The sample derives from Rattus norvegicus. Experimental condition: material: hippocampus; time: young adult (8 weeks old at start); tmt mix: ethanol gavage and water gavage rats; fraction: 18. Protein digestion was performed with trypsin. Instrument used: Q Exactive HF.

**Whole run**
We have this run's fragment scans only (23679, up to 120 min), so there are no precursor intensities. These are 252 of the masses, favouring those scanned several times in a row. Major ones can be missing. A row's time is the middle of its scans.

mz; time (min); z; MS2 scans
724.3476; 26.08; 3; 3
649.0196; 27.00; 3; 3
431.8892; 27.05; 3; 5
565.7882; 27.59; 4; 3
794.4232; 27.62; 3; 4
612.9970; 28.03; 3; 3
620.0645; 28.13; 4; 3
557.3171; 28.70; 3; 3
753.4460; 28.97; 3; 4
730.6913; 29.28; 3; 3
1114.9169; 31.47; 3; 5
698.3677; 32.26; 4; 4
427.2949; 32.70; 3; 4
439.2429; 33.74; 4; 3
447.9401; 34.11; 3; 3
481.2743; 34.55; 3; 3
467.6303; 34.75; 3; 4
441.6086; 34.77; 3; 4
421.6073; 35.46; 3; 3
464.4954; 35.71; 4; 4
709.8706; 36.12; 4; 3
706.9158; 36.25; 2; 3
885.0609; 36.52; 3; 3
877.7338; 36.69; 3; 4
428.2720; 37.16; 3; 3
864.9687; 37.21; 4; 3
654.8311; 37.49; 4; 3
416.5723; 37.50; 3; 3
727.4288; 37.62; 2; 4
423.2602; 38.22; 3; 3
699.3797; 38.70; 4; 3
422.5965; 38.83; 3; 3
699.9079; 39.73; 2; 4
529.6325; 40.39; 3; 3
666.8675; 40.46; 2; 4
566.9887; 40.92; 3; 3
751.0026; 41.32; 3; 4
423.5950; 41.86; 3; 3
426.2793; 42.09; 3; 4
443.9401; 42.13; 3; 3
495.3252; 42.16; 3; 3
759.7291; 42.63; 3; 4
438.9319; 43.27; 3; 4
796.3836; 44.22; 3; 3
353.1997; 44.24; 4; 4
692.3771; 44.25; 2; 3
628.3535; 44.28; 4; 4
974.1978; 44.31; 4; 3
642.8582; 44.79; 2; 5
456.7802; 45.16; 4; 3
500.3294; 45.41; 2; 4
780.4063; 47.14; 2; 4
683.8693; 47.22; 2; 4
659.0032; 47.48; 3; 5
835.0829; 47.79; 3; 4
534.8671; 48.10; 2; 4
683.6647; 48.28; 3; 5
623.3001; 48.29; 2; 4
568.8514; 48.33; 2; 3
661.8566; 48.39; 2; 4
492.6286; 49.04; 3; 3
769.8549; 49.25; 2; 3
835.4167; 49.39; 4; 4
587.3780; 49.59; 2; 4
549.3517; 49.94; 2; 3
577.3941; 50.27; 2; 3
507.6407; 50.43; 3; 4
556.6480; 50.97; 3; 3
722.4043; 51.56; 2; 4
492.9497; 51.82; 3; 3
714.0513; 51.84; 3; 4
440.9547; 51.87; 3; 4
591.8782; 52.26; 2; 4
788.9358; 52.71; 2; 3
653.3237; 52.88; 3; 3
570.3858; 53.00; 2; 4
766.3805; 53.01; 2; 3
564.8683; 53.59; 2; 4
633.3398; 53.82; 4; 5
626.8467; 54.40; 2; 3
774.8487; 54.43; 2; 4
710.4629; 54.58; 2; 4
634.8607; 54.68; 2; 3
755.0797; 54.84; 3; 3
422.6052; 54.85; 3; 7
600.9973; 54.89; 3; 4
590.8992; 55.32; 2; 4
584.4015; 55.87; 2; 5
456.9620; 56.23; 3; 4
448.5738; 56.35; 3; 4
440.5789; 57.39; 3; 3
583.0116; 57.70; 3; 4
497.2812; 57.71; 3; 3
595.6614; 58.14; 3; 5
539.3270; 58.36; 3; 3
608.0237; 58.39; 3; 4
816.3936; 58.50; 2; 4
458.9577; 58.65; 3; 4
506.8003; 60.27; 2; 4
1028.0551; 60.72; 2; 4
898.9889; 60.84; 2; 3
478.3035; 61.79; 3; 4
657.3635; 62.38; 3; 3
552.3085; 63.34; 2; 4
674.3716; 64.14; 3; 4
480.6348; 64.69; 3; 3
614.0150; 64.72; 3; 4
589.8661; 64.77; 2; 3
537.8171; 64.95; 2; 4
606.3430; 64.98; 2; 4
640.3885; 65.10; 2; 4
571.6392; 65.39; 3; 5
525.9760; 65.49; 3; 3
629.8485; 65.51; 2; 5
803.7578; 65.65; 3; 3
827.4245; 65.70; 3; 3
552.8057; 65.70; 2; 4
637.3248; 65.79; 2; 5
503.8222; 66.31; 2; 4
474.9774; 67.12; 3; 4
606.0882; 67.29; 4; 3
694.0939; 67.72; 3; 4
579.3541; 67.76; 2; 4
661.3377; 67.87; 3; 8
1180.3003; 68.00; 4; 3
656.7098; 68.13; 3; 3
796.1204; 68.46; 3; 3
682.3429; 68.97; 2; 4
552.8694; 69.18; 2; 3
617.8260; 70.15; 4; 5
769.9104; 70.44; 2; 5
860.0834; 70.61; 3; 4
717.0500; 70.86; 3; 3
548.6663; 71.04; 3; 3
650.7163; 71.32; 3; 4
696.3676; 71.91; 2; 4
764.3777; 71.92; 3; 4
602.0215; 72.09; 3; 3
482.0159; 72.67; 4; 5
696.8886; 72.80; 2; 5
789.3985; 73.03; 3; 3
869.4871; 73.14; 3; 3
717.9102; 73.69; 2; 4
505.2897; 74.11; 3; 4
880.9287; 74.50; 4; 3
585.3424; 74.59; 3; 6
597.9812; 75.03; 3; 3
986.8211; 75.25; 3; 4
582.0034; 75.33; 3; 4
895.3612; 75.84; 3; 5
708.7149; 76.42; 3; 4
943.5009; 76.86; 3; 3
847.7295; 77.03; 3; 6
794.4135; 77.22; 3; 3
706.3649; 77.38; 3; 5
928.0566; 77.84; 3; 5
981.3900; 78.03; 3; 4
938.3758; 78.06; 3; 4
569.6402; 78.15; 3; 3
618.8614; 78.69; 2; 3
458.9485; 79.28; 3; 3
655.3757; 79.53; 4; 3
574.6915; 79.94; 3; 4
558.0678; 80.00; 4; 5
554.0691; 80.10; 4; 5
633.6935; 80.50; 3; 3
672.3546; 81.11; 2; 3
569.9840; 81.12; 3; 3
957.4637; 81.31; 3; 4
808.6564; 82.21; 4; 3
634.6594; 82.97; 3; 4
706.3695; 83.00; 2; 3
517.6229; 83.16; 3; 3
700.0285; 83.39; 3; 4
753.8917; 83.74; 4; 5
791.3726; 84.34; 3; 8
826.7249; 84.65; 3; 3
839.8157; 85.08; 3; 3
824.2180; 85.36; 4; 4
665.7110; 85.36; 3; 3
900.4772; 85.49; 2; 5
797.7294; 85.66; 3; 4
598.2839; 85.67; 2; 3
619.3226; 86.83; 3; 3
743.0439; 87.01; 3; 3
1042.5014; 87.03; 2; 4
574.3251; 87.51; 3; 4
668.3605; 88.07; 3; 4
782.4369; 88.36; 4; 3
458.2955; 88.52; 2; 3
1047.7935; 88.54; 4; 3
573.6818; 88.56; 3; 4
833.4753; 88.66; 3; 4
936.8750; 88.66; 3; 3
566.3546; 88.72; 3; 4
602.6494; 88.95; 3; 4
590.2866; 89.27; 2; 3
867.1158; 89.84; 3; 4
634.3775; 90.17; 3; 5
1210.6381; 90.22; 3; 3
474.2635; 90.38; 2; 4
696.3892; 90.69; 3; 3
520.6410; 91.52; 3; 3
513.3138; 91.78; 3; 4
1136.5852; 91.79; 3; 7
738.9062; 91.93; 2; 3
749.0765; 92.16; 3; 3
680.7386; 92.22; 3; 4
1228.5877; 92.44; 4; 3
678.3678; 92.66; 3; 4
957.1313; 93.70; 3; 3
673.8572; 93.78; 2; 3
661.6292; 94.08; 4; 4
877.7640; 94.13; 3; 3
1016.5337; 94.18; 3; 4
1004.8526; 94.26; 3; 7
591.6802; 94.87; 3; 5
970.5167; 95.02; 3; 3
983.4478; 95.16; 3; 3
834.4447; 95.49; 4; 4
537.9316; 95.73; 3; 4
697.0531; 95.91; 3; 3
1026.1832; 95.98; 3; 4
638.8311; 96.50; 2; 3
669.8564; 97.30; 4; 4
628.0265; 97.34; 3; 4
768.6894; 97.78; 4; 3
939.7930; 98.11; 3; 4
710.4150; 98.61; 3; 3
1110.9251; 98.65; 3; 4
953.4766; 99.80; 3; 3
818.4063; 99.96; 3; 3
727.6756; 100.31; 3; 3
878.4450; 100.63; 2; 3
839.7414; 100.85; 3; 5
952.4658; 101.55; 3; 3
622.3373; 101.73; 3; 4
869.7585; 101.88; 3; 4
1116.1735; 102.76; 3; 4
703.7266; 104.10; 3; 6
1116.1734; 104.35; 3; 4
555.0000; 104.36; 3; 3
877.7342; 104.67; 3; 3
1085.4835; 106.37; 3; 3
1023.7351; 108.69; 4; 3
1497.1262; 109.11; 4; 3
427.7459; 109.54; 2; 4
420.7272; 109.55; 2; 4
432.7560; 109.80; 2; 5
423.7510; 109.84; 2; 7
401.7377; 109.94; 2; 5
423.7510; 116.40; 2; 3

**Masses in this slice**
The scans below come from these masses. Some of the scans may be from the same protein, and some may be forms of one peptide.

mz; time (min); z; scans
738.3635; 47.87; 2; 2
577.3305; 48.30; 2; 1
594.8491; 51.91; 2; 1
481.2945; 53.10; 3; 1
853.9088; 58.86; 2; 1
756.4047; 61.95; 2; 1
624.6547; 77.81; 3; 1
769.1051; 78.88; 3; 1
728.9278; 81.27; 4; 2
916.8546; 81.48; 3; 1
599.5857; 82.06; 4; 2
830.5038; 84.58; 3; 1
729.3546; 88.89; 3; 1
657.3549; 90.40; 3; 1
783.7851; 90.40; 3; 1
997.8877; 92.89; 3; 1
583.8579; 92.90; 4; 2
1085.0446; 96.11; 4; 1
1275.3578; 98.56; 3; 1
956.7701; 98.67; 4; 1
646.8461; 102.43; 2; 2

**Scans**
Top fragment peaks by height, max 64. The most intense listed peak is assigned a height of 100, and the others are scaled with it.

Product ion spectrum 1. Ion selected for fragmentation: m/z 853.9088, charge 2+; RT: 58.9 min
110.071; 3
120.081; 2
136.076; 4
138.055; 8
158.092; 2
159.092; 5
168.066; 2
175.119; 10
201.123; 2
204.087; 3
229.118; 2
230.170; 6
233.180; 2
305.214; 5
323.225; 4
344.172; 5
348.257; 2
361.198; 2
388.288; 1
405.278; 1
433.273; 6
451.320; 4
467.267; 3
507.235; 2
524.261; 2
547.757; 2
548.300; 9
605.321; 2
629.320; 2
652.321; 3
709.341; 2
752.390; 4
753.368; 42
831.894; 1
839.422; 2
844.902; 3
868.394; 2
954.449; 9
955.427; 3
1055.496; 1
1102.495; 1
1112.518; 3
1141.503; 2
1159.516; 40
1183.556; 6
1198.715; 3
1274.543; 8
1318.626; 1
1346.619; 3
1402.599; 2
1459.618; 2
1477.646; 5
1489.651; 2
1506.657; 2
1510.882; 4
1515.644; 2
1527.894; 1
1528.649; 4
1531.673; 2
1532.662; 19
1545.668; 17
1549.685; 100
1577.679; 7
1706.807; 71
Potential peptides: {"[TMTpro]-QDGFSDTGAYWR": "99%"}
Source protein: Angiotensin-converting enzyme (Ace, P47820)
Marked peaks: [(120.081, "imm F"), (136.076, "imm Y"), (158.092, "y1-NH3"), (159.092, "imm W"), (175.119, "y1"), (305.214, "tag ion"), (344.172, "y2-NH3"), (361.198, "y2"), (405.278, "a1"), (433.273, "b1"), (507.235, "y3-NH3"), (524.261, "y3"), (548.300, "b2"), (605.321, "b3"), (652.321, "y5"), (752.390, "b4"), (753.368, "y6"), (839.422, "b5"), (844.902, "precursor-H2O++"), (868.394, "y7"), (954.449, "b6"), (955.427, "y8"), (1055.496, "b7"), (1102.495, "y9"), (1112.518, "b8"), (1141.503, "y10-H2O"), (1159.516, "y10"), (1183.556, "b9"), (1274.543, "y11"), (1318.626, "a10"), (1346.619, "b10"), (1706.807, "precursor")]

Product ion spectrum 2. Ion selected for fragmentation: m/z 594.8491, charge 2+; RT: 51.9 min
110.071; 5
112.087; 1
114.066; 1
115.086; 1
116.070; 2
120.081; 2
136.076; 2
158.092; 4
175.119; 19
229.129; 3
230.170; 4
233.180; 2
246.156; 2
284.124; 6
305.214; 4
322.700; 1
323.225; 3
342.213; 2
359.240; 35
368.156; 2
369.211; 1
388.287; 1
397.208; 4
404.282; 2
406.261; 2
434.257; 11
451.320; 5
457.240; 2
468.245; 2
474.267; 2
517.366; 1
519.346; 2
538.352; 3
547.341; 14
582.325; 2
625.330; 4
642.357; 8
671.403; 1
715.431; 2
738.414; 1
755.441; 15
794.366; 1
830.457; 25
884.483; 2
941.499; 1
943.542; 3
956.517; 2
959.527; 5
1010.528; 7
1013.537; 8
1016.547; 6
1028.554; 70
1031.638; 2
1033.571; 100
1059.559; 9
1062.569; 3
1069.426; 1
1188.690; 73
Potential peptides: {"[TMTpro]-ELPADLAR": "99%"}
Source protein: Leucine rich repeat containing 47 (Lrrc47, F1LT49)
Marked peaks: [(112.087, "imm R-NH3"), (158.092, "y1-NH3"), (175.119, "y1"), (229.129, "y2-NH3"), (246.156, "y2"), (284.124, "internal PAD"), (305.214, "tag ion"), (342.213, "y3-NH3"), (359.240, "y3"), (397.208, "internal LPAD"), (406.261, "a1"), (434.257, "b1"), (457.240, "y4-NH3"), (468.245, "internal PADLA"), (474.267, "y4"), (519.346, "a2"), (547.341, "b2"), (625.330, "y6-NH3"), (642.357, "y6"), (715.431, "b4"), (738.414, "y7-NH3"), (755.441, "y7"), (830.457, "b5"), (943.542, "b6"), (1188.690, "precursor")]

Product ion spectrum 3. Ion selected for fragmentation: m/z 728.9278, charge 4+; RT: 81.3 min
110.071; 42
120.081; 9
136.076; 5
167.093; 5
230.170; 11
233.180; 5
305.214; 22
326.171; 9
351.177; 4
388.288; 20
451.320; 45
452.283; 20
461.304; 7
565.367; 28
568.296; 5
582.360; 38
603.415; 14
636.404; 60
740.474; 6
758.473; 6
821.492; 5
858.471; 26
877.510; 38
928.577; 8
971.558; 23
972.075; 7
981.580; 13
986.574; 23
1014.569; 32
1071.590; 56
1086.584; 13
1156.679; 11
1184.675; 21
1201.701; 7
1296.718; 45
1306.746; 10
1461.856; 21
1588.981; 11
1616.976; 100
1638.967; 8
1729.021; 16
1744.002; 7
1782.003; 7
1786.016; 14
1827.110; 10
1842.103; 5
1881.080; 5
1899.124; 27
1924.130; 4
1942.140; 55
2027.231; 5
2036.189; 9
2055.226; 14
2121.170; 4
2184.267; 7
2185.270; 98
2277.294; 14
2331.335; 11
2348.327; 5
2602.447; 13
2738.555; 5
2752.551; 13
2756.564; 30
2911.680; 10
Potential peptides: {"[TMTpro]-FIAPSGHGLK[TMTpro]PLDIEFMK[TMTpro]": "99%"}
Source protein: Septin-7 (Septin7, Q9WVC0)
Marked peaks: [(110.071, "imm H"), (120.081, "imm F"), (305.214, "tag ion"), (326.171, "internal PLD"), (451.320, "y1"), (452.283, "b1"), (565.367, "b2"), (568.296, "internal PLDIE"), (582.360, "y2"), (603.415, "internal GLK[TMTpro]"), (636.404, "b3"), (740.474, "internal HGLK[TMTpro]"), (758.473, "internal K[TMTpro]PLD"), (858.471, "y4"), (877.510, "b6"), (971.558, "y5"), (986.574, "a7"), (1014.569, "b7"), (1071.590, "b8"), (1086.584, "y6"), (1156.679, "a9"), (1184.675, "b9"), (1296.718, "y8"), (1588.981, "a10"), (1616.976, "b10"), (1729.021, "y9"), (1827.110, "b12"), (1842.103, "y10"), (1899.124, "y11"), (1924.130, "b13-H2O"), (1942.140, "b13"), (2027.231, "a14"), (2036.189, "y12"), (2055.226, "b14"), (2184.267, "b15"), (2277.294, "y15"), (2331.335, "b16"), (2348.327, "y16")]

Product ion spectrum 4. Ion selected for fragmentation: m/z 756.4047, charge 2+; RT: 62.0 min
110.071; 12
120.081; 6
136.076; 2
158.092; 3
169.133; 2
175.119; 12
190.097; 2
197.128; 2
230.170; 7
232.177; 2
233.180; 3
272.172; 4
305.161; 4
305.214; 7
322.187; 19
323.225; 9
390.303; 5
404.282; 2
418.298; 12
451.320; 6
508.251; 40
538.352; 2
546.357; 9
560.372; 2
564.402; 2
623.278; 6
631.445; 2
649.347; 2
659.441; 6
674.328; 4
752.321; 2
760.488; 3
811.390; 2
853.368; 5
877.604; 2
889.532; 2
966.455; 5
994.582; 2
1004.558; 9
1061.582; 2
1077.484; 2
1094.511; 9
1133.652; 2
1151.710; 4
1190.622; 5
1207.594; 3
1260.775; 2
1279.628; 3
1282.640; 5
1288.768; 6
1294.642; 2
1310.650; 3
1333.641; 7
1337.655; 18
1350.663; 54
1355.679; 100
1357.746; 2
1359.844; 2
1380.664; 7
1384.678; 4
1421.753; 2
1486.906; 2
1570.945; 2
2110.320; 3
Potential peptides: {"[TMTpro]-LQITEN[Deamidated]GEFR": "99%"}
Source protein: Isoform 4 of Ras/Rap GTPase-activating protein SynGAP (Syngap1, Q9QUH6-4) (or a close relative)
Marked peaks: [(120.081, "imm F"), (158.092, "y1-NH3"), (175.119, "y1"), (305.161, "y2-NH3"), (305.214, "tag ion"), (322.187, "y2"), (390.303, "a1"), (418.298, "b1"), (508.251, "y4"), (546.357, "b2"), (623.278, "y5"), (631.445, "a3"), (659.441, "b3"), (752.321, "y6"), (760.488, "b4"), (853.368, "y7"), (889.532, "b5"), (966.455, "y8"), (1004.558, "b6"), (1061.582, "b7"), (1077.484, "y9-NH3"), (1094.511, "y9"), (1190.622, "b8")]

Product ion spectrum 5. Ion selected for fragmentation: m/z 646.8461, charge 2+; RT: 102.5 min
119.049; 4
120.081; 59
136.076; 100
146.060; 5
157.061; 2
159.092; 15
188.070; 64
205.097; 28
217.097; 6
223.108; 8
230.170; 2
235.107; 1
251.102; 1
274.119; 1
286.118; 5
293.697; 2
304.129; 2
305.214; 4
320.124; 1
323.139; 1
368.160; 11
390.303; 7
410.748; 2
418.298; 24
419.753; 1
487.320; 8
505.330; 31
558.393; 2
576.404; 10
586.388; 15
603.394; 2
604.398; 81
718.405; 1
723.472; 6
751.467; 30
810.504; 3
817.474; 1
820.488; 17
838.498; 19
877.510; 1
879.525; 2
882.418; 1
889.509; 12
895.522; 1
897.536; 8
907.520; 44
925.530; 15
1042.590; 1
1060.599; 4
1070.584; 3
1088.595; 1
Potential peptides: {"[TMTpro]-ISVFSSYW": "99%"}
Source protein: Protein rogdi homolog (Rogdi, Q4V7D2)
Marked peaks: [(120.081, "imm F"), (136.076, "imm Y"), (159.092, "imm W"), (205.097, "y1"), (217.097, "internal FS-H2O"), (223.108, "internal SY-CO"), (235.107, "internal FS"), (251.102, "internal SY"), (305.214, "tag ion"), (368.160, "y2"), (390.303, "a1"), (418.298, "b1"), (487.320, "b2-H2O"), (505.330, "b2"), (576.404, "a3"), (586.388, "b3-H2O"), (604.398, "b3"), (723.472, "a4"), (751.467, "b4"), (810.504, "a5"), (820.488, "b5-H2O"), (838.498, "b5"), (897.536, "a6"), (907.520, "b6-H2O"), (925.530, "b6"), (1060.599, "a7"), (1070.584, "b7-H2O"), (1088.595, "b7")]

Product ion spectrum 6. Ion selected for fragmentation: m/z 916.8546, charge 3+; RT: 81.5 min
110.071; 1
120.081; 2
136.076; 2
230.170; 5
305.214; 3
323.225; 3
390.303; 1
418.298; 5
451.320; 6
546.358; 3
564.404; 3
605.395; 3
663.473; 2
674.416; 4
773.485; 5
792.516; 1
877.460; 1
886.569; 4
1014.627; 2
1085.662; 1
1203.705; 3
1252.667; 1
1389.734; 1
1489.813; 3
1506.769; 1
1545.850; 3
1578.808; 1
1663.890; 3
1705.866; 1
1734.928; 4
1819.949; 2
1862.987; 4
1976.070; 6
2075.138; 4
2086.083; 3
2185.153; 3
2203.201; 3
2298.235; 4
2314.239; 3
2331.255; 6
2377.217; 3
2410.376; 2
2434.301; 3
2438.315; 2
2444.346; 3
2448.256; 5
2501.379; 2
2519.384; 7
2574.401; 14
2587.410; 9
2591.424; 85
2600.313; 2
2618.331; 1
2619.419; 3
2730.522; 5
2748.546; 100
Potential peptides: {"[TMTpro]-LQQVLQAGC[Carbamidomethyl]SRPWQEVLK[TMTpro]": "99%"}
Source protein: Angiotensin-converting enzyme (Ace, P47820)
Marked peaks: [(305.214, "tag ion"), (390.303, "a1"), (418.298, "b1"), (451.320, "y1"), (546.358, "b2"), (564.404, "y2"), (663.473, "y3"), (674.416, "b3"), (773.485, "b4"), (792.516, "y4"), (886.569, "b5"), (1014.627, "b6"), (1085.662, "b7"), (1203.705, "y7"), (1545.850, "b11"), (1663.890, "y11"), (1734.928, "y12"), (1862.987, "y13"), (1976.070, "y14"), (2075.138, "y15"), (2086.083, "b15"), (2185.153, "b16"), (2203.201, "y16"), (2298.235, "b17"), (2314.239, "y17-NH3"), (2331.255, "y17"), (2748.546, "precursor")]

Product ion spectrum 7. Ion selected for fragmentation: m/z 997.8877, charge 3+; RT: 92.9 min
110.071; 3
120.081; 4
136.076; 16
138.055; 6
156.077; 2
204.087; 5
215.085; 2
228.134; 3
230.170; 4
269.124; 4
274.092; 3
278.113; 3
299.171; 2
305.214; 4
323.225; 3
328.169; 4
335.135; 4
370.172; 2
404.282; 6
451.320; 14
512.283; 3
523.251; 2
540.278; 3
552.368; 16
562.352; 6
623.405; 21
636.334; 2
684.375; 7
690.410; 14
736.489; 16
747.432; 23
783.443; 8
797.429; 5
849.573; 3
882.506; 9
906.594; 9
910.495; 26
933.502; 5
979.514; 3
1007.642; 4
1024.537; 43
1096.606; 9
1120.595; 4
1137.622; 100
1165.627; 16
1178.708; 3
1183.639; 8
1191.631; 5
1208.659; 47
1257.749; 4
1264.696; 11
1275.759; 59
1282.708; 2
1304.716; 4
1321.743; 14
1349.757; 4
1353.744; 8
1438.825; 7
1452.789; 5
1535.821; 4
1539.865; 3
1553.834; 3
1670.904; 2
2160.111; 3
Potential peptides: {"[TMTpro]-VSAQGYNLALMTYPGNTGLLATK[TMTpro]": "99%"}
Source protein: Teneurin transmembrane protein 1 (Tenm1, A0ABK0LR19)
Marked peaks: [(136.076, "imm Y"), (228.134, "internal NL"), (269.124, "internal PGN"), (278.113, "internal YN"), (299.171, "internal NLA"), (305.214, "tag ion"), (335.135, "internal GYN"), (370.172, "internal PGNT"), (404.282, "b1"), (451.320, "y1"), (540.278, "internal PGNTGL"), (552.368, "y2"), (562.352, "b3"), (623.405, "y3"), (690.410, "b4"), (736.489, "y4"), (747.432, "b5"), (849.573, "y5"), (882.506, "a6"), (906.594, "y6"), (910.495, "b6"), (1007.642, "y7"), (1024.537, "b7"), (1120.595, "b8-NH3"), (1137.622, "b8"), (1178.708, "y9"), (1191.631, "b9-NH3"), (1208.659, "b9"), (1257.749, "y10-H2O"), (1275.759, "y10"), (1304.716, "b10-NH3"), (1321.743, "b10"), (1438.825, "y11"), (1452.789, "b11"), (1535.821, "b12-H2O"), (1539.865, "y12"), (1553.834, "b12"), (1670.904, "y13")]

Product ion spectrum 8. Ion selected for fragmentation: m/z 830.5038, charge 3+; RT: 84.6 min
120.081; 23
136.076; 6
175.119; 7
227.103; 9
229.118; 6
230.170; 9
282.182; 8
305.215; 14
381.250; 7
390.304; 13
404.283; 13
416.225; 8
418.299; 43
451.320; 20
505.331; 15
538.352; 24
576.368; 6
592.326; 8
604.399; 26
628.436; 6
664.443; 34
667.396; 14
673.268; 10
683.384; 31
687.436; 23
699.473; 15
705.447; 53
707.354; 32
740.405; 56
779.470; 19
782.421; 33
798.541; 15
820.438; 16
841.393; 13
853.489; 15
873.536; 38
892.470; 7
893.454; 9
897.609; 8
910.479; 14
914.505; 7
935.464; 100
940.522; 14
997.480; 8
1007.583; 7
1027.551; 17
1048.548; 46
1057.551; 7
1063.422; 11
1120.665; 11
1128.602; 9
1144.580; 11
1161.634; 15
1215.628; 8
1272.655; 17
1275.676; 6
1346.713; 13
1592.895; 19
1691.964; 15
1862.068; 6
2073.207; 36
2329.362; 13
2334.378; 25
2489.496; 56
Potential peptides: {"[TMTpro]-LPLAVVGSNTIIEVN[Deamidated]GK[TMTpro]R": "99%"}
Source protein: Septin-7 (Septin7, Q9WVC0)
Marked peaks: [(175.119, "y1"), (305.215, "tag ion"), (390.304, "a1"), (418.299, "b1"), (628.436, "b3"), (664.443, "y3"), (699.473, "b4"), (779.470, "y4"), (798.541, "b5"), (897.609, "b6"), (1007.583, "y6"), (1120.665, "y7"), (1592.895, "y12"), (1691.964, "y13"), (1862.068, "y15"), (2489.496, "precursor")]

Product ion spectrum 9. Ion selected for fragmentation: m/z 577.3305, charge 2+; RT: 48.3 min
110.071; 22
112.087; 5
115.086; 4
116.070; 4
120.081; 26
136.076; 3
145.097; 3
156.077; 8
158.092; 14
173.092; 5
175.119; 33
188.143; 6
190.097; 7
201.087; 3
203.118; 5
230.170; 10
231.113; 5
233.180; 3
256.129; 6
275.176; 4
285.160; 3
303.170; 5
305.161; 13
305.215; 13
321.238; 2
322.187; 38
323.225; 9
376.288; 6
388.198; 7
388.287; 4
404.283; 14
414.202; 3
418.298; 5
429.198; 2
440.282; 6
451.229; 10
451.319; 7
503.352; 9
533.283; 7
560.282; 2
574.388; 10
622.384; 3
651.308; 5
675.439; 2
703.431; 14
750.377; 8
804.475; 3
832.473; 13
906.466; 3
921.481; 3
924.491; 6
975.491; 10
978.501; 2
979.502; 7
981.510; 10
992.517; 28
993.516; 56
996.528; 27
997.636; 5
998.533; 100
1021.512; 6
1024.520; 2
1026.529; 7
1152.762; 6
Potential peptides: {"[TMTpro]-VVAEEFR": "99%"}
Source protein: Apolipoprotein A-I (Apoa1, P04639)
Marked peaks: [(112.087, "imm R-NH3"), (120.081, "imm F"), (158.092, "y1-NH3"), (175.119, "y1"), (305.161, "y2-NH3"), (305.215, "tag ion"), (322.187, "y2"), (376.288, "a1"), (404.283, "b1"), (429.198, "internal VAEE"), (451.229, "y3"), (503.352, "b2"), (574.388, "b3"), (651.308, "y5"), (675.439, "a4"), (703.431, "b4"), (750.377, "y6"), (804.475, "a5"), (832.473, "b5")]

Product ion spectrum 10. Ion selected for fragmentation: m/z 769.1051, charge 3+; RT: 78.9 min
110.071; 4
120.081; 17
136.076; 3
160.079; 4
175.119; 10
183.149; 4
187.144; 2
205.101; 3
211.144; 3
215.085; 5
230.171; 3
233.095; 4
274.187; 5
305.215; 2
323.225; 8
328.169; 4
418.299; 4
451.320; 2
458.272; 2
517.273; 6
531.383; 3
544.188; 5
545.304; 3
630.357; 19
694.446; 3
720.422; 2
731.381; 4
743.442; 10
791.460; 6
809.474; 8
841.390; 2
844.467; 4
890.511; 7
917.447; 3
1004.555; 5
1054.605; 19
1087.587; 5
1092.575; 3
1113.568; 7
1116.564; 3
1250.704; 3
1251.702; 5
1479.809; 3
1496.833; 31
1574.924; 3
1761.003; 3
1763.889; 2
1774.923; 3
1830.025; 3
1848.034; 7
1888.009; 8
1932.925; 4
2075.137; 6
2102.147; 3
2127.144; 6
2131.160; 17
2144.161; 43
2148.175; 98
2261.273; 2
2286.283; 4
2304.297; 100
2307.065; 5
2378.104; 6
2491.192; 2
Potential peptides: {"[TMTpro]-ILYDQTGRPILWSPVSR": "99%"}
Source protein: Teneurin transmembrane protein 1 (Tenm1, A0ABK0LR19)
Marked peaks: [(136.076, "imm Y"), (175.119, "y1"), (305.215, "tag ion"), (418.299, "b1"), (458.272, "y4"), (531.383, "b2"), (545.304, "y5"), (694.446, "b3"), (731.381, "y6"), (791.460, "b4-H2O"), (809.474, "b4"), (844.467, "y7"), (1054.605, "y9"), (1250.704, "y11-NH3"), (1251.702, "b8"), (1479.809, "y13-NH3"), (1496.833, "y13"), (1574.924, "b11"), (1761.003, "b12"), (1774.923, "y15"), (1830.025, "b13-H2O"), (1848.034, "b13"), (1888.009, "y16")]

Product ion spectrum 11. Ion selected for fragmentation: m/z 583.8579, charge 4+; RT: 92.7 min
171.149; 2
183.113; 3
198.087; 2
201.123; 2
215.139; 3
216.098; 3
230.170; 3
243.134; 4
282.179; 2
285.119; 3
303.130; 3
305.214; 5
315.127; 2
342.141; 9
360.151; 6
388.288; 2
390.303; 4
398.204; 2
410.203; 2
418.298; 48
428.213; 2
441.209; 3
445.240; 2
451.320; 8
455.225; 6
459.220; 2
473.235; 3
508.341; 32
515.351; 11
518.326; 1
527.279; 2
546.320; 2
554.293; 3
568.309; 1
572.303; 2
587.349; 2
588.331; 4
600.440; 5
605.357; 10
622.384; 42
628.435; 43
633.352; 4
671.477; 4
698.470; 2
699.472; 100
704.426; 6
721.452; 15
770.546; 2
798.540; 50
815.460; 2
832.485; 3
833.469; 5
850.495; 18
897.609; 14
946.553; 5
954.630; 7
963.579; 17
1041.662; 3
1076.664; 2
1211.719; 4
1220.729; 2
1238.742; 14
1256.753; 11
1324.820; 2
Compared with scan 8, the neutral mass is about 157.09 Da lighter. Shared peaks include that scan's b1, b3, b4, b5 and b6. Shifted by that mass: that scan's y4 to 622.384 (y3 here), y6 to 850.495 (y5 here), y7 to 963.579 (y6 here).
Potential peptides: {"[TMTpro]-LPLAVVGSNTIIEVNGK[TMTpro]": "99%"}
Source protein: Septin-7 (Septin7, Q9WVC0)
Marked peaks: [(198.087, "internal NT-H2O"), (215.139, "internal TI"), (216.098, "internal NT"), (243.134, "internal IE"), (282.179, "internal PLA"), (285.119, "internal SNT-H2O"), (303.130, "internal SNT"), (305.214, "tag ion"), (360.151, "internal GSNT"), (390.303, "a1"), (418.298, "b1"), (451.320, "y1"), (508.341, "y2"), (515.351, "b2"), (600.440, "a3"), (605.357, "y3-NH3"), (622.384, "y3"), (628.435, "b3"), (671.477, "a4"), (699.472, "b4"), (704.426, "y4-NH3"), (721.452, "y4"), (770.546, "a5"), (798.540, "b5"), (832.485, "y5-H2O"), (833.469, "y5-NH3"), (850.495, "y5"), (897.609, "b6"), (946.553, "y6-NH3"), (954.630, "b7"), (963.579, "y6"), (1041.662, "b8"), (1076.664, "y7"), (1238.742, "b10-H2O"), (1256.753, "b10")]

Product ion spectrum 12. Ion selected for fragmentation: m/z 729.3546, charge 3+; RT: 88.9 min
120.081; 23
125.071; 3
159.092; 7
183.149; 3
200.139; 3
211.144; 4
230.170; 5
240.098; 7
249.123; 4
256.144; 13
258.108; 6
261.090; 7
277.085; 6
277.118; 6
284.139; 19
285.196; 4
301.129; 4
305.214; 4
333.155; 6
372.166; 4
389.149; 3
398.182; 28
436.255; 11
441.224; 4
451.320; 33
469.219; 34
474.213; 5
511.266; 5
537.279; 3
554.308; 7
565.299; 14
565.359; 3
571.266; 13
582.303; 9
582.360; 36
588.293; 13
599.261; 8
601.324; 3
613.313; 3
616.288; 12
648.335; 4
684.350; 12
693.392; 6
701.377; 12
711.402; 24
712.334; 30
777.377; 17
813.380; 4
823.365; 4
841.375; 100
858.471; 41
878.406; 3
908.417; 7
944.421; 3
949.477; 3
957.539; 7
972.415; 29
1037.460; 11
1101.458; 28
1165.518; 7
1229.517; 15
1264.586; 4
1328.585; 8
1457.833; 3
Potential peptides: {"[TMTpro]-MEM[Oxidation]EMEQVFEMK[TMTpro]": "99%"}
Source protein: Septin-7 (Septin7, Q9WVC0)
Marked peaks: [(120.081, "imm F"), (240.098, "internal EQ-H2O"), (249.123, "internal FE-CO"), (258.108, "internal EQ"), (261.090, "internal EM"), (277.085, "internal EM[Oxidation]"), (277.118, "internal FE"), (305.214, "tag ion"), (389.149, "internal MEQ"), (436.255, "b1"), (451.320, "y1"), (565.299, "b2"), (582.360, "y2"), (648.335, "b3-CH4SO"), (693.392, "y3-H2O"), (711.402, "y3"), (712.334, "b3"), (777.377, "b4-CH4SO"), (813.380, "a4"), (823.365, "b4-H2O"), (841.375, "b4"), (858.471, "y4"), (908.417, "b5-CH4SO"), (944.421, "a5"), (957.539, "y5"), (972.415, "b5"), (1037.460, "b6-CH4SO"), (1101.458, "b6"), (1165.518, "b7-CH4SO"), (1229.517, "b7"), (1264.586, "b8-CH4SO"), (1328.585, "b8")]

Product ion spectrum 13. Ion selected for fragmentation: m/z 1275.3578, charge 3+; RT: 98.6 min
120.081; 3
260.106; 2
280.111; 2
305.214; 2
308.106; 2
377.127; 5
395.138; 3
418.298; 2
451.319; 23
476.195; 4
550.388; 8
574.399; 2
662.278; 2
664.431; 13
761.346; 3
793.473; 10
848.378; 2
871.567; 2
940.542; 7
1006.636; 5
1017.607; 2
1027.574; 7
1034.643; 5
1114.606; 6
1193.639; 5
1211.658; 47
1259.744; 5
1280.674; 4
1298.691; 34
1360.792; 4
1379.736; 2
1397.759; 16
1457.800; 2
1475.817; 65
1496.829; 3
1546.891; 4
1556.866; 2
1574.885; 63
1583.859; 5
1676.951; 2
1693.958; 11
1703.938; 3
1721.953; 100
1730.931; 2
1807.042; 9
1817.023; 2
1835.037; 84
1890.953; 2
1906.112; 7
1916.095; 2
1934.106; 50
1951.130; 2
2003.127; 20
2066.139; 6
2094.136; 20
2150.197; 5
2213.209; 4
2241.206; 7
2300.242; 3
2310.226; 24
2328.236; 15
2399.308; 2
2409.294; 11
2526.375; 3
Potential peptides: {"[TMTpro]-LRPLSYPQTDVFLVC[Carbamidomethyl]FSVVSPSSFENVK[TMTpro]": "99%"}
Source protein: Cell division control protein 42 homolog (Cdc42, Q8CFN2)
Marked peaks: [(120.081, "imm F"), (260.106, "internal VC[Carbamidomethyl]"), (280.111, "internal C[Carbamidomethyl]F-CO"), (305.214, "tag ion"), (308.106, "internal C[Carbamidomethyl]F"), (377.127, "internal C[Carbamidomethyl]FS-H2O"), (395.138, "internal C[Carbamidomethyl]FS"), (418.298, "b1"), (451.319, "y1"), (550.388, "y2"), (574.399, "b2"), (662.278, "internal PSSFEN"), (664.431, "y3"), (793.473, "y4"), (871.567, "b5"), (940.542, "y5"), (1017.607, "b6-NH3"), (1027.574, "y6"), (1114.606, "y7"), (1193.639, "y8-H2O"), (1211.658, "y8"), (1259.744, "b8"), (1280.674, "y9-H2O"), (1298.691, "y9"), (1360.792, "b9"), (1379.736, "y10-H2O"), (1397.759, "y10"), (1457.800, "b10-H2O"), (1475.817, "b10"), (1496.829, "y11"), (1546.891, "a11"), (1556.866, "b11-H2O"), (1574.885, "b11"), (1583.859, "y12"), (1693.958, "a12"), (1703.938, "b12-H2O"), (1721.953, "b12"), (1730.931, "y13"), (1807.042, "a13"), (1817.023, "b13-H2O"), (1835.037, "b13"), (1890.953, "y14"), (1906.112, "a14"), (1916.095, "b14-H2O"), (1934.106, "b14"), (2066.139, "a15"), (2094.136, "b15"), (2213.209, "a16"), (2241.206, "b16"), (2300.242, "a17"), (2310.226, "b17-H2O"), (2328.236, "b17"), (2409.294, "b18-H2O"), (2526.375, "b19")]

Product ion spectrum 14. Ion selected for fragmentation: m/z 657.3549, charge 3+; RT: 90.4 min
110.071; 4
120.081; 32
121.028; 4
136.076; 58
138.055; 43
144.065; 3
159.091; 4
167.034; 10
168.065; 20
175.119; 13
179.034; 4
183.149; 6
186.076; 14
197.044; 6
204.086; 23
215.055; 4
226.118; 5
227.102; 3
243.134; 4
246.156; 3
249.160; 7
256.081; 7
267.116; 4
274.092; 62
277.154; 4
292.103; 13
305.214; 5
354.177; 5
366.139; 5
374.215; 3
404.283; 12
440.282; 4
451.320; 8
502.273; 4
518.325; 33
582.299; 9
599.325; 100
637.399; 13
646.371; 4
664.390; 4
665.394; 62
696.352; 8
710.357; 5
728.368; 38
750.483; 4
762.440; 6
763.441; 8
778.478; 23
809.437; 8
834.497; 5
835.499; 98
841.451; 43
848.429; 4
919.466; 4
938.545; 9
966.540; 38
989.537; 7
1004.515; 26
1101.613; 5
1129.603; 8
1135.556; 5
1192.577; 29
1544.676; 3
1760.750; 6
Potential peptides: {"[TMTpro]-VNFLGMYLEPQQAR": "99%"}
Source protein: Angiotensin-converting enzyme (Ace, P47820)
Marked peaks: [(120.081, "imm F"), (136.076, "imm Y"), (175.119, "y1"), (226.118, "internal PQ"), (227.102, "internal EP"), (243.134, "internal LE"), (246.156, "y2"), (249.160, "internal YL-CO"), (277.154, "internal YL"), (305.214, "tag ion"), (354.177, "internal PQQ"), (374.215, "y3"), (404.283, "b1"), (502.273, "y4"), (518.325, "b2"), (582.299, "y5-NH3"), (599.325, "y5"), (637.399, "a3"), (665.394, "b3"), (710.357, "y6-H2O"), (728.368, "y6"), (750.483, "a4"), (778.478, "b4"), (835.499, "b5"), (841.451, "y7"), (938.545, "a6"), (966.540, "b6"), (1004.515, "y8"), (1101.613, "a7"), (1129.603, "b7"), (1135.556, "y9"), (1192.577, "y10")]

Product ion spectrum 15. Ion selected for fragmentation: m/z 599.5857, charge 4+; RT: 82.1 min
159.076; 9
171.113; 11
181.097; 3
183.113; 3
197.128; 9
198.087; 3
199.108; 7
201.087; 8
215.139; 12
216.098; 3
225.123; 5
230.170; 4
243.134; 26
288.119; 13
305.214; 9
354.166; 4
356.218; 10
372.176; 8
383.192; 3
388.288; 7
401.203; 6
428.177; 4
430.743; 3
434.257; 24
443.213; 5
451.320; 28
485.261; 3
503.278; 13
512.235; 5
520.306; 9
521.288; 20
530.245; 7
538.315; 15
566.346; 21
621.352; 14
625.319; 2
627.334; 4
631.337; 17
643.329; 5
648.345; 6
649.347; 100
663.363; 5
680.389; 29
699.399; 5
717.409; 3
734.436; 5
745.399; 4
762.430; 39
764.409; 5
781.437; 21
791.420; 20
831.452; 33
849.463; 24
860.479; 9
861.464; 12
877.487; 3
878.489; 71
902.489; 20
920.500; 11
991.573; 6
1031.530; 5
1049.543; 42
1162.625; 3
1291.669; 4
Potential peptides: {"[TMTpro]-ESQISAEIELLPTNDK[TMTpro]": "99%"}
Source protein: AP-2 complex subunit mu (Ap2m1, P84092)
Marked peaks: [(159.076, "internal SA"), (171.113, "internal PT-CO"), (181.097, "internal PT-H2O"), (198.087, "internal SQ-H2O"), (199.108, "internal PT"), (201.087, "internal AE"), (215.139, "internal EI-CO"), (216.098, "internal SQ"), (225.123, "internal EI-H2O"), (243.134, "internal EI"), (288.119, "internal SAE"), (305.214, "tag ion"), (354.166, "internal EIE-H2O"), (356.218, "internal IEL"), (372.176, "internal EIE"), (401.203, "internal ISAE"), (428.177, "internal PTND"), (430.743, "y5-H2O++"), (434.257, "b1"), (443.213, "internal AEIE"), (451.320, "y1"), (485.261, "internal EIEL"), (503.278, "b2-H2O"), (521.288, "b2"), (566.346, "y2"), (621.352, "a3"), (631.337, "b3-H2O"), (649.347, "b3"), (663.363, "y3-NH3"), (680.389, "y3"), (734.436, "a4"), (745.399, "b4-NH3"), (762.430, "b4"), (764.409, "y4-NH3"), (781.437, "y4"), (831.452, "b5-H2O"), (849.463, "b5"), (860.479, "y5-H2O"), (861.464, "y5-NH3"), (878.489, "y5"), (902.489, "b6-H2O"), (920.500, "b6"), (991.573, "y6"), (1031.530, "b7-H2O"), (1049.543, "b7"), (1162.625, "b8"), (1291.669, "b9")]

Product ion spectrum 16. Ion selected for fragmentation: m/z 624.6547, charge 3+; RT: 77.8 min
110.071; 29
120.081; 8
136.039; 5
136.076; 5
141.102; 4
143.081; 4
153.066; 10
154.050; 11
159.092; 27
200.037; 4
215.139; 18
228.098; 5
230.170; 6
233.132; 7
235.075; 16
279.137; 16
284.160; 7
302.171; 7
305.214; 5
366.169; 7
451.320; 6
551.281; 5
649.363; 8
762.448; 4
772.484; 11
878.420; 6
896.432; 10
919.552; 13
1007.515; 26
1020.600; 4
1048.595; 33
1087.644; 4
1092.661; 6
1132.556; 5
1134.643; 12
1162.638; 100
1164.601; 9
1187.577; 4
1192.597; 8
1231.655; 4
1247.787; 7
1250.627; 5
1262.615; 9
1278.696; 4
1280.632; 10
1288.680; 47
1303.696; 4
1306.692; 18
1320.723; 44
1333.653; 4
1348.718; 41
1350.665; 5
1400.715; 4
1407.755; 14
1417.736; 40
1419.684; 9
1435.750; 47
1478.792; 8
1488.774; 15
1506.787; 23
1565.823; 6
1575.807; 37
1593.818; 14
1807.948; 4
Potential peptides: no confident match

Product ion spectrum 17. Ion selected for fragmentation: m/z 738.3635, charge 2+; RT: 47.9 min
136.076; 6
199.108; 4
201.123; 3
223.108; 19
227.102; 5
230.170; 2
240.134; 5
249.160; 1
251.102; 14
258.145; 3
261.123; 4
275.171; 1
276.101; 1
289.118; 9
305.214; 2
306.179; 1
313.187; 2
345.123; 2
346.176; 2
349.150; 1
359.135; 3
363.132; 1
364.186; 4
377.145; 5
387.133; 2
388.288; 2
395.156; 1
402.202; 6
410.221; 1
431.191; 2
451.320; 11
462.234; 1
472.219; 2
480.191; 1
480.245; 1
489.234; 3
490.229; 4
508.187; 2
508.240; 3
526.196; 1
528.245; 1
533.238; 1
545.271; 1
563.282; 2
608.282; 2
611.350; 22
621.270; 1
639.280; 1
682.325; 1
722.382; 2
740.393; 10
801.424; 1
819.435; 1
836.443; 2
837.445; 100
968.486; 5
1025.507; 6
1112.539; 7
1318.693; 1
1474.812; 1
Potential peptides: {"SYLSGMPEC[Carbamidomethyl]K[TMTpro]": "99%"}
Source protein: AP-2 complex subunit mu (Ap2m1, P84092)
Marked peaks: [(136.076, "imm Y"), (199.108, "internal PE-CO"), (201.123, "internal LS"), (223.108, "a2"), (227.102, "internal PE"), (240.134, "internal LSG-H2O"), (251.102, "b2"), (258.145, "internal LSG"), (276.101, "internal SGM"), (305.214, "tag ion"), (346.176, "b3-H2O"), (364.186, "b3"), (387.133, "internal PEC[Carbamidomethyl]"), (451.320, "y1"), (480.245, "a5"), (490.229, "b5-H2O"), (508.240, "b5"), (611.350, "y2"), (621.270, "b6-H2O"), (639.280, "b6"), (722.382, "y3-H2O"), (740.393, "y3"), (819.435, "y4-H2O"), (837.445, "y4"), (968.486, "y5"), (1025.507, "y6"), (1112.539, "y7")]

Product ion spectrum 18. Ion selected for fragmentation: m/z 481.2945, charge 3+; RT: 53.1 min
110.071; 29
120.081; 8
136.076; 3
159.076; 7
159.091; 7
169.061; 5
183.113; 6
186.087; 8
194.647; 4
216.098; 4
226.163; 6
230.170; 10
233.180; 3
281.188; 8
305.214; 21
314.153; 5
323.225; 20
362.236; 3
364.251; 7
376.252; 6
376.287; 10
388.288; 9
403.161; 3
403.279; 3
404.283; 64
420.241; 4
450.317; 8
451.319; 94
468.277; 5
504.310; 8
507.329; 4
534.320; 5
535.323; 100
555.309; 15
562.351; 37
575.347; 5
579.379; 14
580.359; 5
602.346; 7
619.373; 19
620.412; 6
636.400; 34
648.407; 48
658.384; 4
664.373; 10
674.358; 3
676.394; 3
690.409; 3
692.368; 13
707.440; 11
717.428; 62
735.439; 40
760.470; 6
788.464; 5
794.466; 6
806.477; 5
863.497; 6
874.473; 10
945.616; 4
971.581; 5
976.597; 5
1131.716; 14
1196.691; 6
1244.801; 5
Potential peptides: {"[TMTpro]-VMLSAGQK[TMTpro]": "99%"}
Source protein: Tensin 1 (Tns1, A0A8I6A656)
Marked peaks: [(159.076, "internal SA"), (186.087, "internal GQ"), (216.098, "internal SAG"), (226.163, "y1++"), (305.214, "tag ion"), (376.287, "a1"), (404.283, "b1"), (451.319, "y1"), (507.329, "a2"), (535.323, "b2"), (562.351, "y2-NH3"), (579.379, "y2"), (619.373, "y3-NH3"), (620.412, "a3"), (636.400, "y3"), (648.407, "b3"), (690.409, "y4-NH3"), (707.440, "y4"), (717.428, "b4-H2O"), (735.439, "b4"), (788.464, "b5-H2O"), (794.466, "y5"), (806.477, "b5"), (863.497, "b6")]

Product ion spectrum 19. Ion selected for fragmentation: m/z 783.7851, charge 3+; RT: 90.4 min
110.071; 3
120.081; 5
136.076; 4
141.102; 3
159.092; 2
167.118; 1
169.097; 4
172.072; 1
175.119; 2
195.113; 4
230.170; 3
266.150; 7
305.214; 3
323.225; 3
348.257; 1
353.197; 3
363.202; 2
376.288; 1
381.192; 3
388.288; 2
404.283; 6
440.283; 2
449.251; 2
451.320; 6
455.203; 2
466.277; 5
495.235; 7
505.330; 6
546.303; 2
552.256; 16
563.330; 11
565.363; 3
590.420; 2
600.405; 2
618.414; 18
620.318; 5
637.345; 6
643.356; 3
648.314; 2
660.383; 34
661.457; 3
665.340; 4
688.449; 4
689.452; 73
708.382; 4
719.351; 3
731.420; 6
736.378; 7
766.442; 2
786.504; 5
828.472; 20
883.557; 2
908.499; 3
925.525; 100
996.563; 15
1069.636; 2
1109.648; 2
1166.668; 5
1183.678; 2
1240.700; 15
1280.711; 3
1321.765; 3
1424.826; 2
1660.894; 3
Potential peptides: {"[TMTpro]-VTLAPPWNGLAPPAPPPPPR": "99%"}
Source protein: Isoform 4 of Ras/Rap GTPase-activating protein SynGAP (Syngap1, Q9QUH6-4) (or a close relative)
Marked peaks: [(141.102, "internal AP-CO"), (159.092, "imm W"), (167.118, "internal PP-CO"), (169.097, "internal AP"), (172.072, "internal NG"), (175.119, "y1"), (195.113, "internal PP"), (266.150, "internal APP"), (305.214, "tag ion"), (363.202, "internal PPAP"), (376.288, "a1"), (381.192, "internal PPW"), (404.283, "b1"), (449.251, "y4-NH3"), (455.203, "internal PWNG"), (466.277, "y4"), (495.235, "internal PPWN"), (505.330, "b2"), (546.303, "y5-NH3"), (552.256, "internal PPWNG"), (563.330, "y5"), (590.420, "a3"), (600.405, "b3-H2O"), (618.414, "b3"), (643.356, "y6-NH3"), (660.383, "y6"), (661.457, "a4"), (665.340, "internal PPWNGL"), (689.452, "b4"), (731.420, "y7"), (786.504, "b5"), (828.472, "y8"), (883.557, "b6"), (908.499, "y9-NH3"), (925.525, "y9"), (996.563, "y10"), (1069.636, "b7"), (1109.648, "y11"), (1166.668, "y12"), (1183.678, "b8"), (1240.700, "b9"), (1280.711, "y13"), (1424.826, "b11"), (1660.894, "y16")]

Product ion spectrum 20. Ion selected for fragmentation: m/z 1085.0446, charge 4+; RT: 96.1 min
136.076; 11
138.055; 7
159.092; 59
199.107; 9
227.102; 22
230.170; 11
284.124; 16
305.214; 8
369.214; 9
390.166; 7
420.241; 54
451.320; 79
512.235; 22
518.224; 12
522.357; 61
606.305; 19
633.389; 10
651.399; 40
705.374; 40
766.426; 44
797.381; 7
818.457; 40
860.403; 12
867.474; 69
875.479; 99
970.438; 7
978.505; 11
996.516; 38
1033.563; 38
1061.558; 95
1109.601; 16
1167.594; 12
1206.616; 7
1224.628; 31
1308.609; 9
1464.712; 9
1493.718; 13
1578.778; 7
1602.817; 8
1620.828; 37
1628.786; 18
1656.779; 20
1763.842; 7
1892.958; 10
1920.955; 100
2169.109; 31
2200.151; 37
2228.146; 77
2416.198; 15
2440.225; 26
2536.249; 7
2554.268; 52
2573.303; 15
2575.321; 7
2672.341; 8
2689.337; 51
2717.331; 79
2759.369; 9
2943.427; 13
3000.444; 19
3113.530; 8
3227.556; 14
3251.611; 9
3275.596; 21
Potential peptides: {"[TMTpro]-N[Deamidated]GEVLGWPEYQWRPPLPDNYPEGIDLETDEAK[TMTpro]": "99%"}
Source protein: Angiotensin-converting enzyme (Ace, P47820)
Marked peaks: [(136.076, "imm Y"), (159.092, "imm W"), (199.107, "internal PE-CO"), (227.102, "internal PE"), (284.124, "internal PEG"), (305.214, "tag ion"), (390.166, "internal PEY"), (420.241, "b1"), (451.320, "y1"), (512.235, "internal PEGID"), (518.224, "internal PEYQ"), (522.357, "y2"), (606.305, "b3"), (633.389, "y3-H2O"), (651.399, "y3"), (705.374, "b4"), (766.426, "y4"), (818.457, "b5"), (860.403, "internal PEYQWR"), (867.474, "y5"), (875.479, "b6"), (978.505, "y6-H2O"), (996.516, "y6"), (1033.563, "a7"), (1061.558, "b7"), (1109.601, "y7"), (1206.616, "y8-H2O"), (1224.628, "y8"), (1578.778, "b11"), (1602.817, "y12-H2O"), (1620.828, "y12"), (1892.958, "a13"), (1920.955, "b13"), (2200.151, "a16"), (2228.146, "b16"), (2440.225, "b18"), (2536.249, "b19-H2O"), (2554.268, "b19"), (2573.303, "y20"), (2689.337, "a20"), (2717.331, "b20"), (2759.369, "y21"), (2943.427, "b22"), (3000.444, "b23"), (3113.530, "b24")]

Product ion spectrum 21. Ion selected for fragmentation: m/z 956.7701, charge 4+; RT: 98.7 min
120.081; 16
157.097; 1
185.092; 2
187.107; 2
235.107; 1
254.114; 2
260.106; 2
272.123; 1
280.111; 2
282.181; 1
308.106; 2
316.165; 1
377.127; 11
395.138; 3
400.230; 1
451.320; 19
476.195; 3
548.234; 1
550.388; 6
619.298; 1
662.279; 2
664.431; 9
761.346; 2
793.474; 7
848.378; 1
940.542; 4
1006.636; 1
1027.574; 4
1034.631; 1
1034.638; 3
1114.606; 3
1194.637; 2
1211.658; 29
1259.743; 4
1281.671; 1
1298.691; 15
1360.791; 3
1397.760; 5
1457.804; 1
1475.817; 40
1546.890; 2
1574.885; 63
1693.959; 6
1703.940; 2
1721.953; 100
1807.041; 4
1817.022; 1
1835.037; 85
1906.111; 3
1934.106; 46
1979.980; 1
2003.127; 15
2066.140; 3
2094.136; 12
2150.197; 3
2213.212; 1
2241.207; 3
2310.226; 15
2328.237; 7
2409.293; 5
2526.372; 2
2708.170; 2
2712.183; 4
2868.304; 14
The same neutral mass as scan 13, in a different charge state and at about the same time. The peaks in common include scan 13's y3, y4, y5, y6, y7, y8, y9 and y10.
Potential peptides: {"[TMTpro]-LRPLSYPQTDVFLVC[Carbamidomethyl]FSVVSPSSFENVK[TMTpro]": "99%"}
Source protein: Cell division control protein 42 homolog (Cdc42, Q8CFN2)
Marked peaks: [(120.081, "imm F"), (157.097, "internal SP-CO"), (185.092, "internal SP"), (187.107, "internal SV"), (235.107, "internal FS"), (254.114, "internal SPS-H2O"), (260.106, "internal VC[Carbamidomethyl]"), (272.123, "internal SPS"), (280.111, "internal C[Carbamidomethyl]F-CO"), (308.106, "internal C[Carbamidomethyl]F"), (377.127, "internal C[Carbamidomethyl]FS-H2O"), (395.138, "internal C[Carbamidomethyl]FS"), (451.320, "y1"), (548.234, "internal PSSFE"), (550.388, "y2"), (662.279, "internal PSSFEN"), (664.431, "y3"), (793.474, "y4"), (940.542, "y5"), (1006.636, "a6"), (1027.574, "y6"), (1034.631, "b6"), (1114.606, "y7"), (1194.637, "y8-NH3"), (1211.658, "y8"), (1259.743, "b8"), (1281.671, "y9-NH3"), (1298.691, "y9"), (1360.791, "b9"), (1397.760, "y10"), (1457.804, "b10-H2O"), (1475.817, "b10"), (1546.890, "a11"), (1574.885, "b11"), (1693.959, "a12"), (1703.940, "b12-H2O"), (1721.953, "b12"), (1807.041, "a13"), (1817.022, "b13-H2O"), (1835.037, "b13"), (1906.111, "a14"), (1934.106, "b14"), (2066.140, "a15"), (2094.136, "b15"), (2213.212, "a16"), (2241.207, "b16"), (2310.226, "b17-H2O"), (2328.237, "b17"), (2409.293, "b18-H2O"), (2526.372, "b19")]

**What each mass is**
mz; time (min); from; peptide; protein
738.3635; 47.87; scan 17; SYLSGMPEC[Carbamidomethyl]K[TMTpro]; Ap2m1
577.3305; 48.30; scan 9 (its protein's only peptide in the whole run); [TMTpro]-VVAEEFR; Apoa1 (rests on one peptide)
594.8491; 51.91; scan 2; [TMTpro]-ELPADLAR; Lrrc47
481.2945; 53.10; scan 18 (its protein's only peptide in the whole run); [TMTpro]-VMLSAGQK[TMTpro]; Tns1 (rests on one peptide)
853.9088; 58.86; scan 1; [TMTpro]-QDGFSDTGAYWR; Ace
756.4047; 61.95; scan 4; [TMTpro]-LQITEN[Deamidated]GEFR; Syngap1 (or a close relative)
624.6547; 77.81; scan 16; unknown; -
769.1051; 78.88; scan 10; [TMTpro]-ILYDQTGRPILWSPVSR; Tenm1
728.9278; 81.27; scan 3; [TMTpro]-FIAPSGHGLK[TMTpro]PLDIEFMK[TMTpro]; Septin7
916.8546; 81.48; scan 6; [TMTpro]-LQQVLQAGC[Carbamidomethyl]SRPWQEVLK[TMTpro]; Ace
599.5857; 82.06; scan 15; [TMTpro]-ESQISAEIELLPTNDK[TMTpro]; Ap2m1
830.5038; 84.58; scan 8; [TMTpro]-LPLAVVGSNTIIEVN[Deamidated]GK[TMTpro]R; Septin7
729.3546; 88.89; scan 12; [TMTpro]-MEM[Oxidation]EMEQVFEMK[TMTpro]; Septin7
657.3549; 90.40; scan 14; [TMTpro]-VNFLGMYLEPQQAR; Ace
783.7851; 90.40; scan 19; [TMTpro]-VTLAPPWNGLAPPAPPPPPR; Syngap1 (or a close relative)
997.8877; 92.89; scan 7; [TMTpro]-VSAQGYNLALMTYPGNTGLLATK[TMTpro]; Tenm1
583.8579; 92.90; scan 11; [TMTpro]-LPLAVVGSNTIIEVNGK[TMTpro]; Septin7
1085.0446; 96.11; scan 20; [TMTpro]-N[Deamidated]GEVLGWPEYQWRPPLPDNYPEGIDLETDEAK[TMTpro]; Ace
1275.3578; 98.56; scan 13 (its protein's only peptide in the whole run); [TMTpro]-LRPLSYPQTDVFLVC[Carbamidomethyl]FSVVSPSSFENVK[TMTpro]; Cdc42 (rests on one peptide)
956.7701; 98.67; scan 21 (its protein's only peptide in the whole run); [TMTpro]-LRPLSYPQTDVFLVC[Carbamidomethyl]FSVVSPSSFENVK[TMTpro]; Cdc42 (rests on one peptide)
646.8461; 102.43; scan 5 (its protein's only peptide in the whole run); [TMTpro]-ISVFSSYW; Rogdi (rests on one peptide)

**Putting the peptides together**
- Scans 1, 6, 14 and 20: 4 peptides of Angiotensin-converting enzyme (Ace, P47820). These scans cover residues 223-234, 575-592, 623-654 and 1249-1262 of its 1313 residues.
- Scans 3, 8, 11 and 12: 4 peptides of Septin-7 (Septin7, Q9WVC0). These scans cover residues 163-180, 243-260 and 352-363 of its 436 residues.
- Scans 4 and 19: 2 peptides of Isoform 4 of Ras/Rap GTPase-activating protein SynGAP (Syngap1, Q9QUH6-4). These scans cover residues 1137-1166 of its 1171 residues. Each could also come from a close relative.
- Scans 7 and 10: 2 peptides of Teneurin transmembrane protein 1 (Tenm1, A0ABK0LR19). These scans cover residues 1657-1679 and 1857-1873 of its 2761 residues.
- Scans 15 and 17: 2 peptides of AP-2 complex subunit mu (Ap2m1, P84092). These scans cover residues 204-213 and 363-378 of its 435 residues.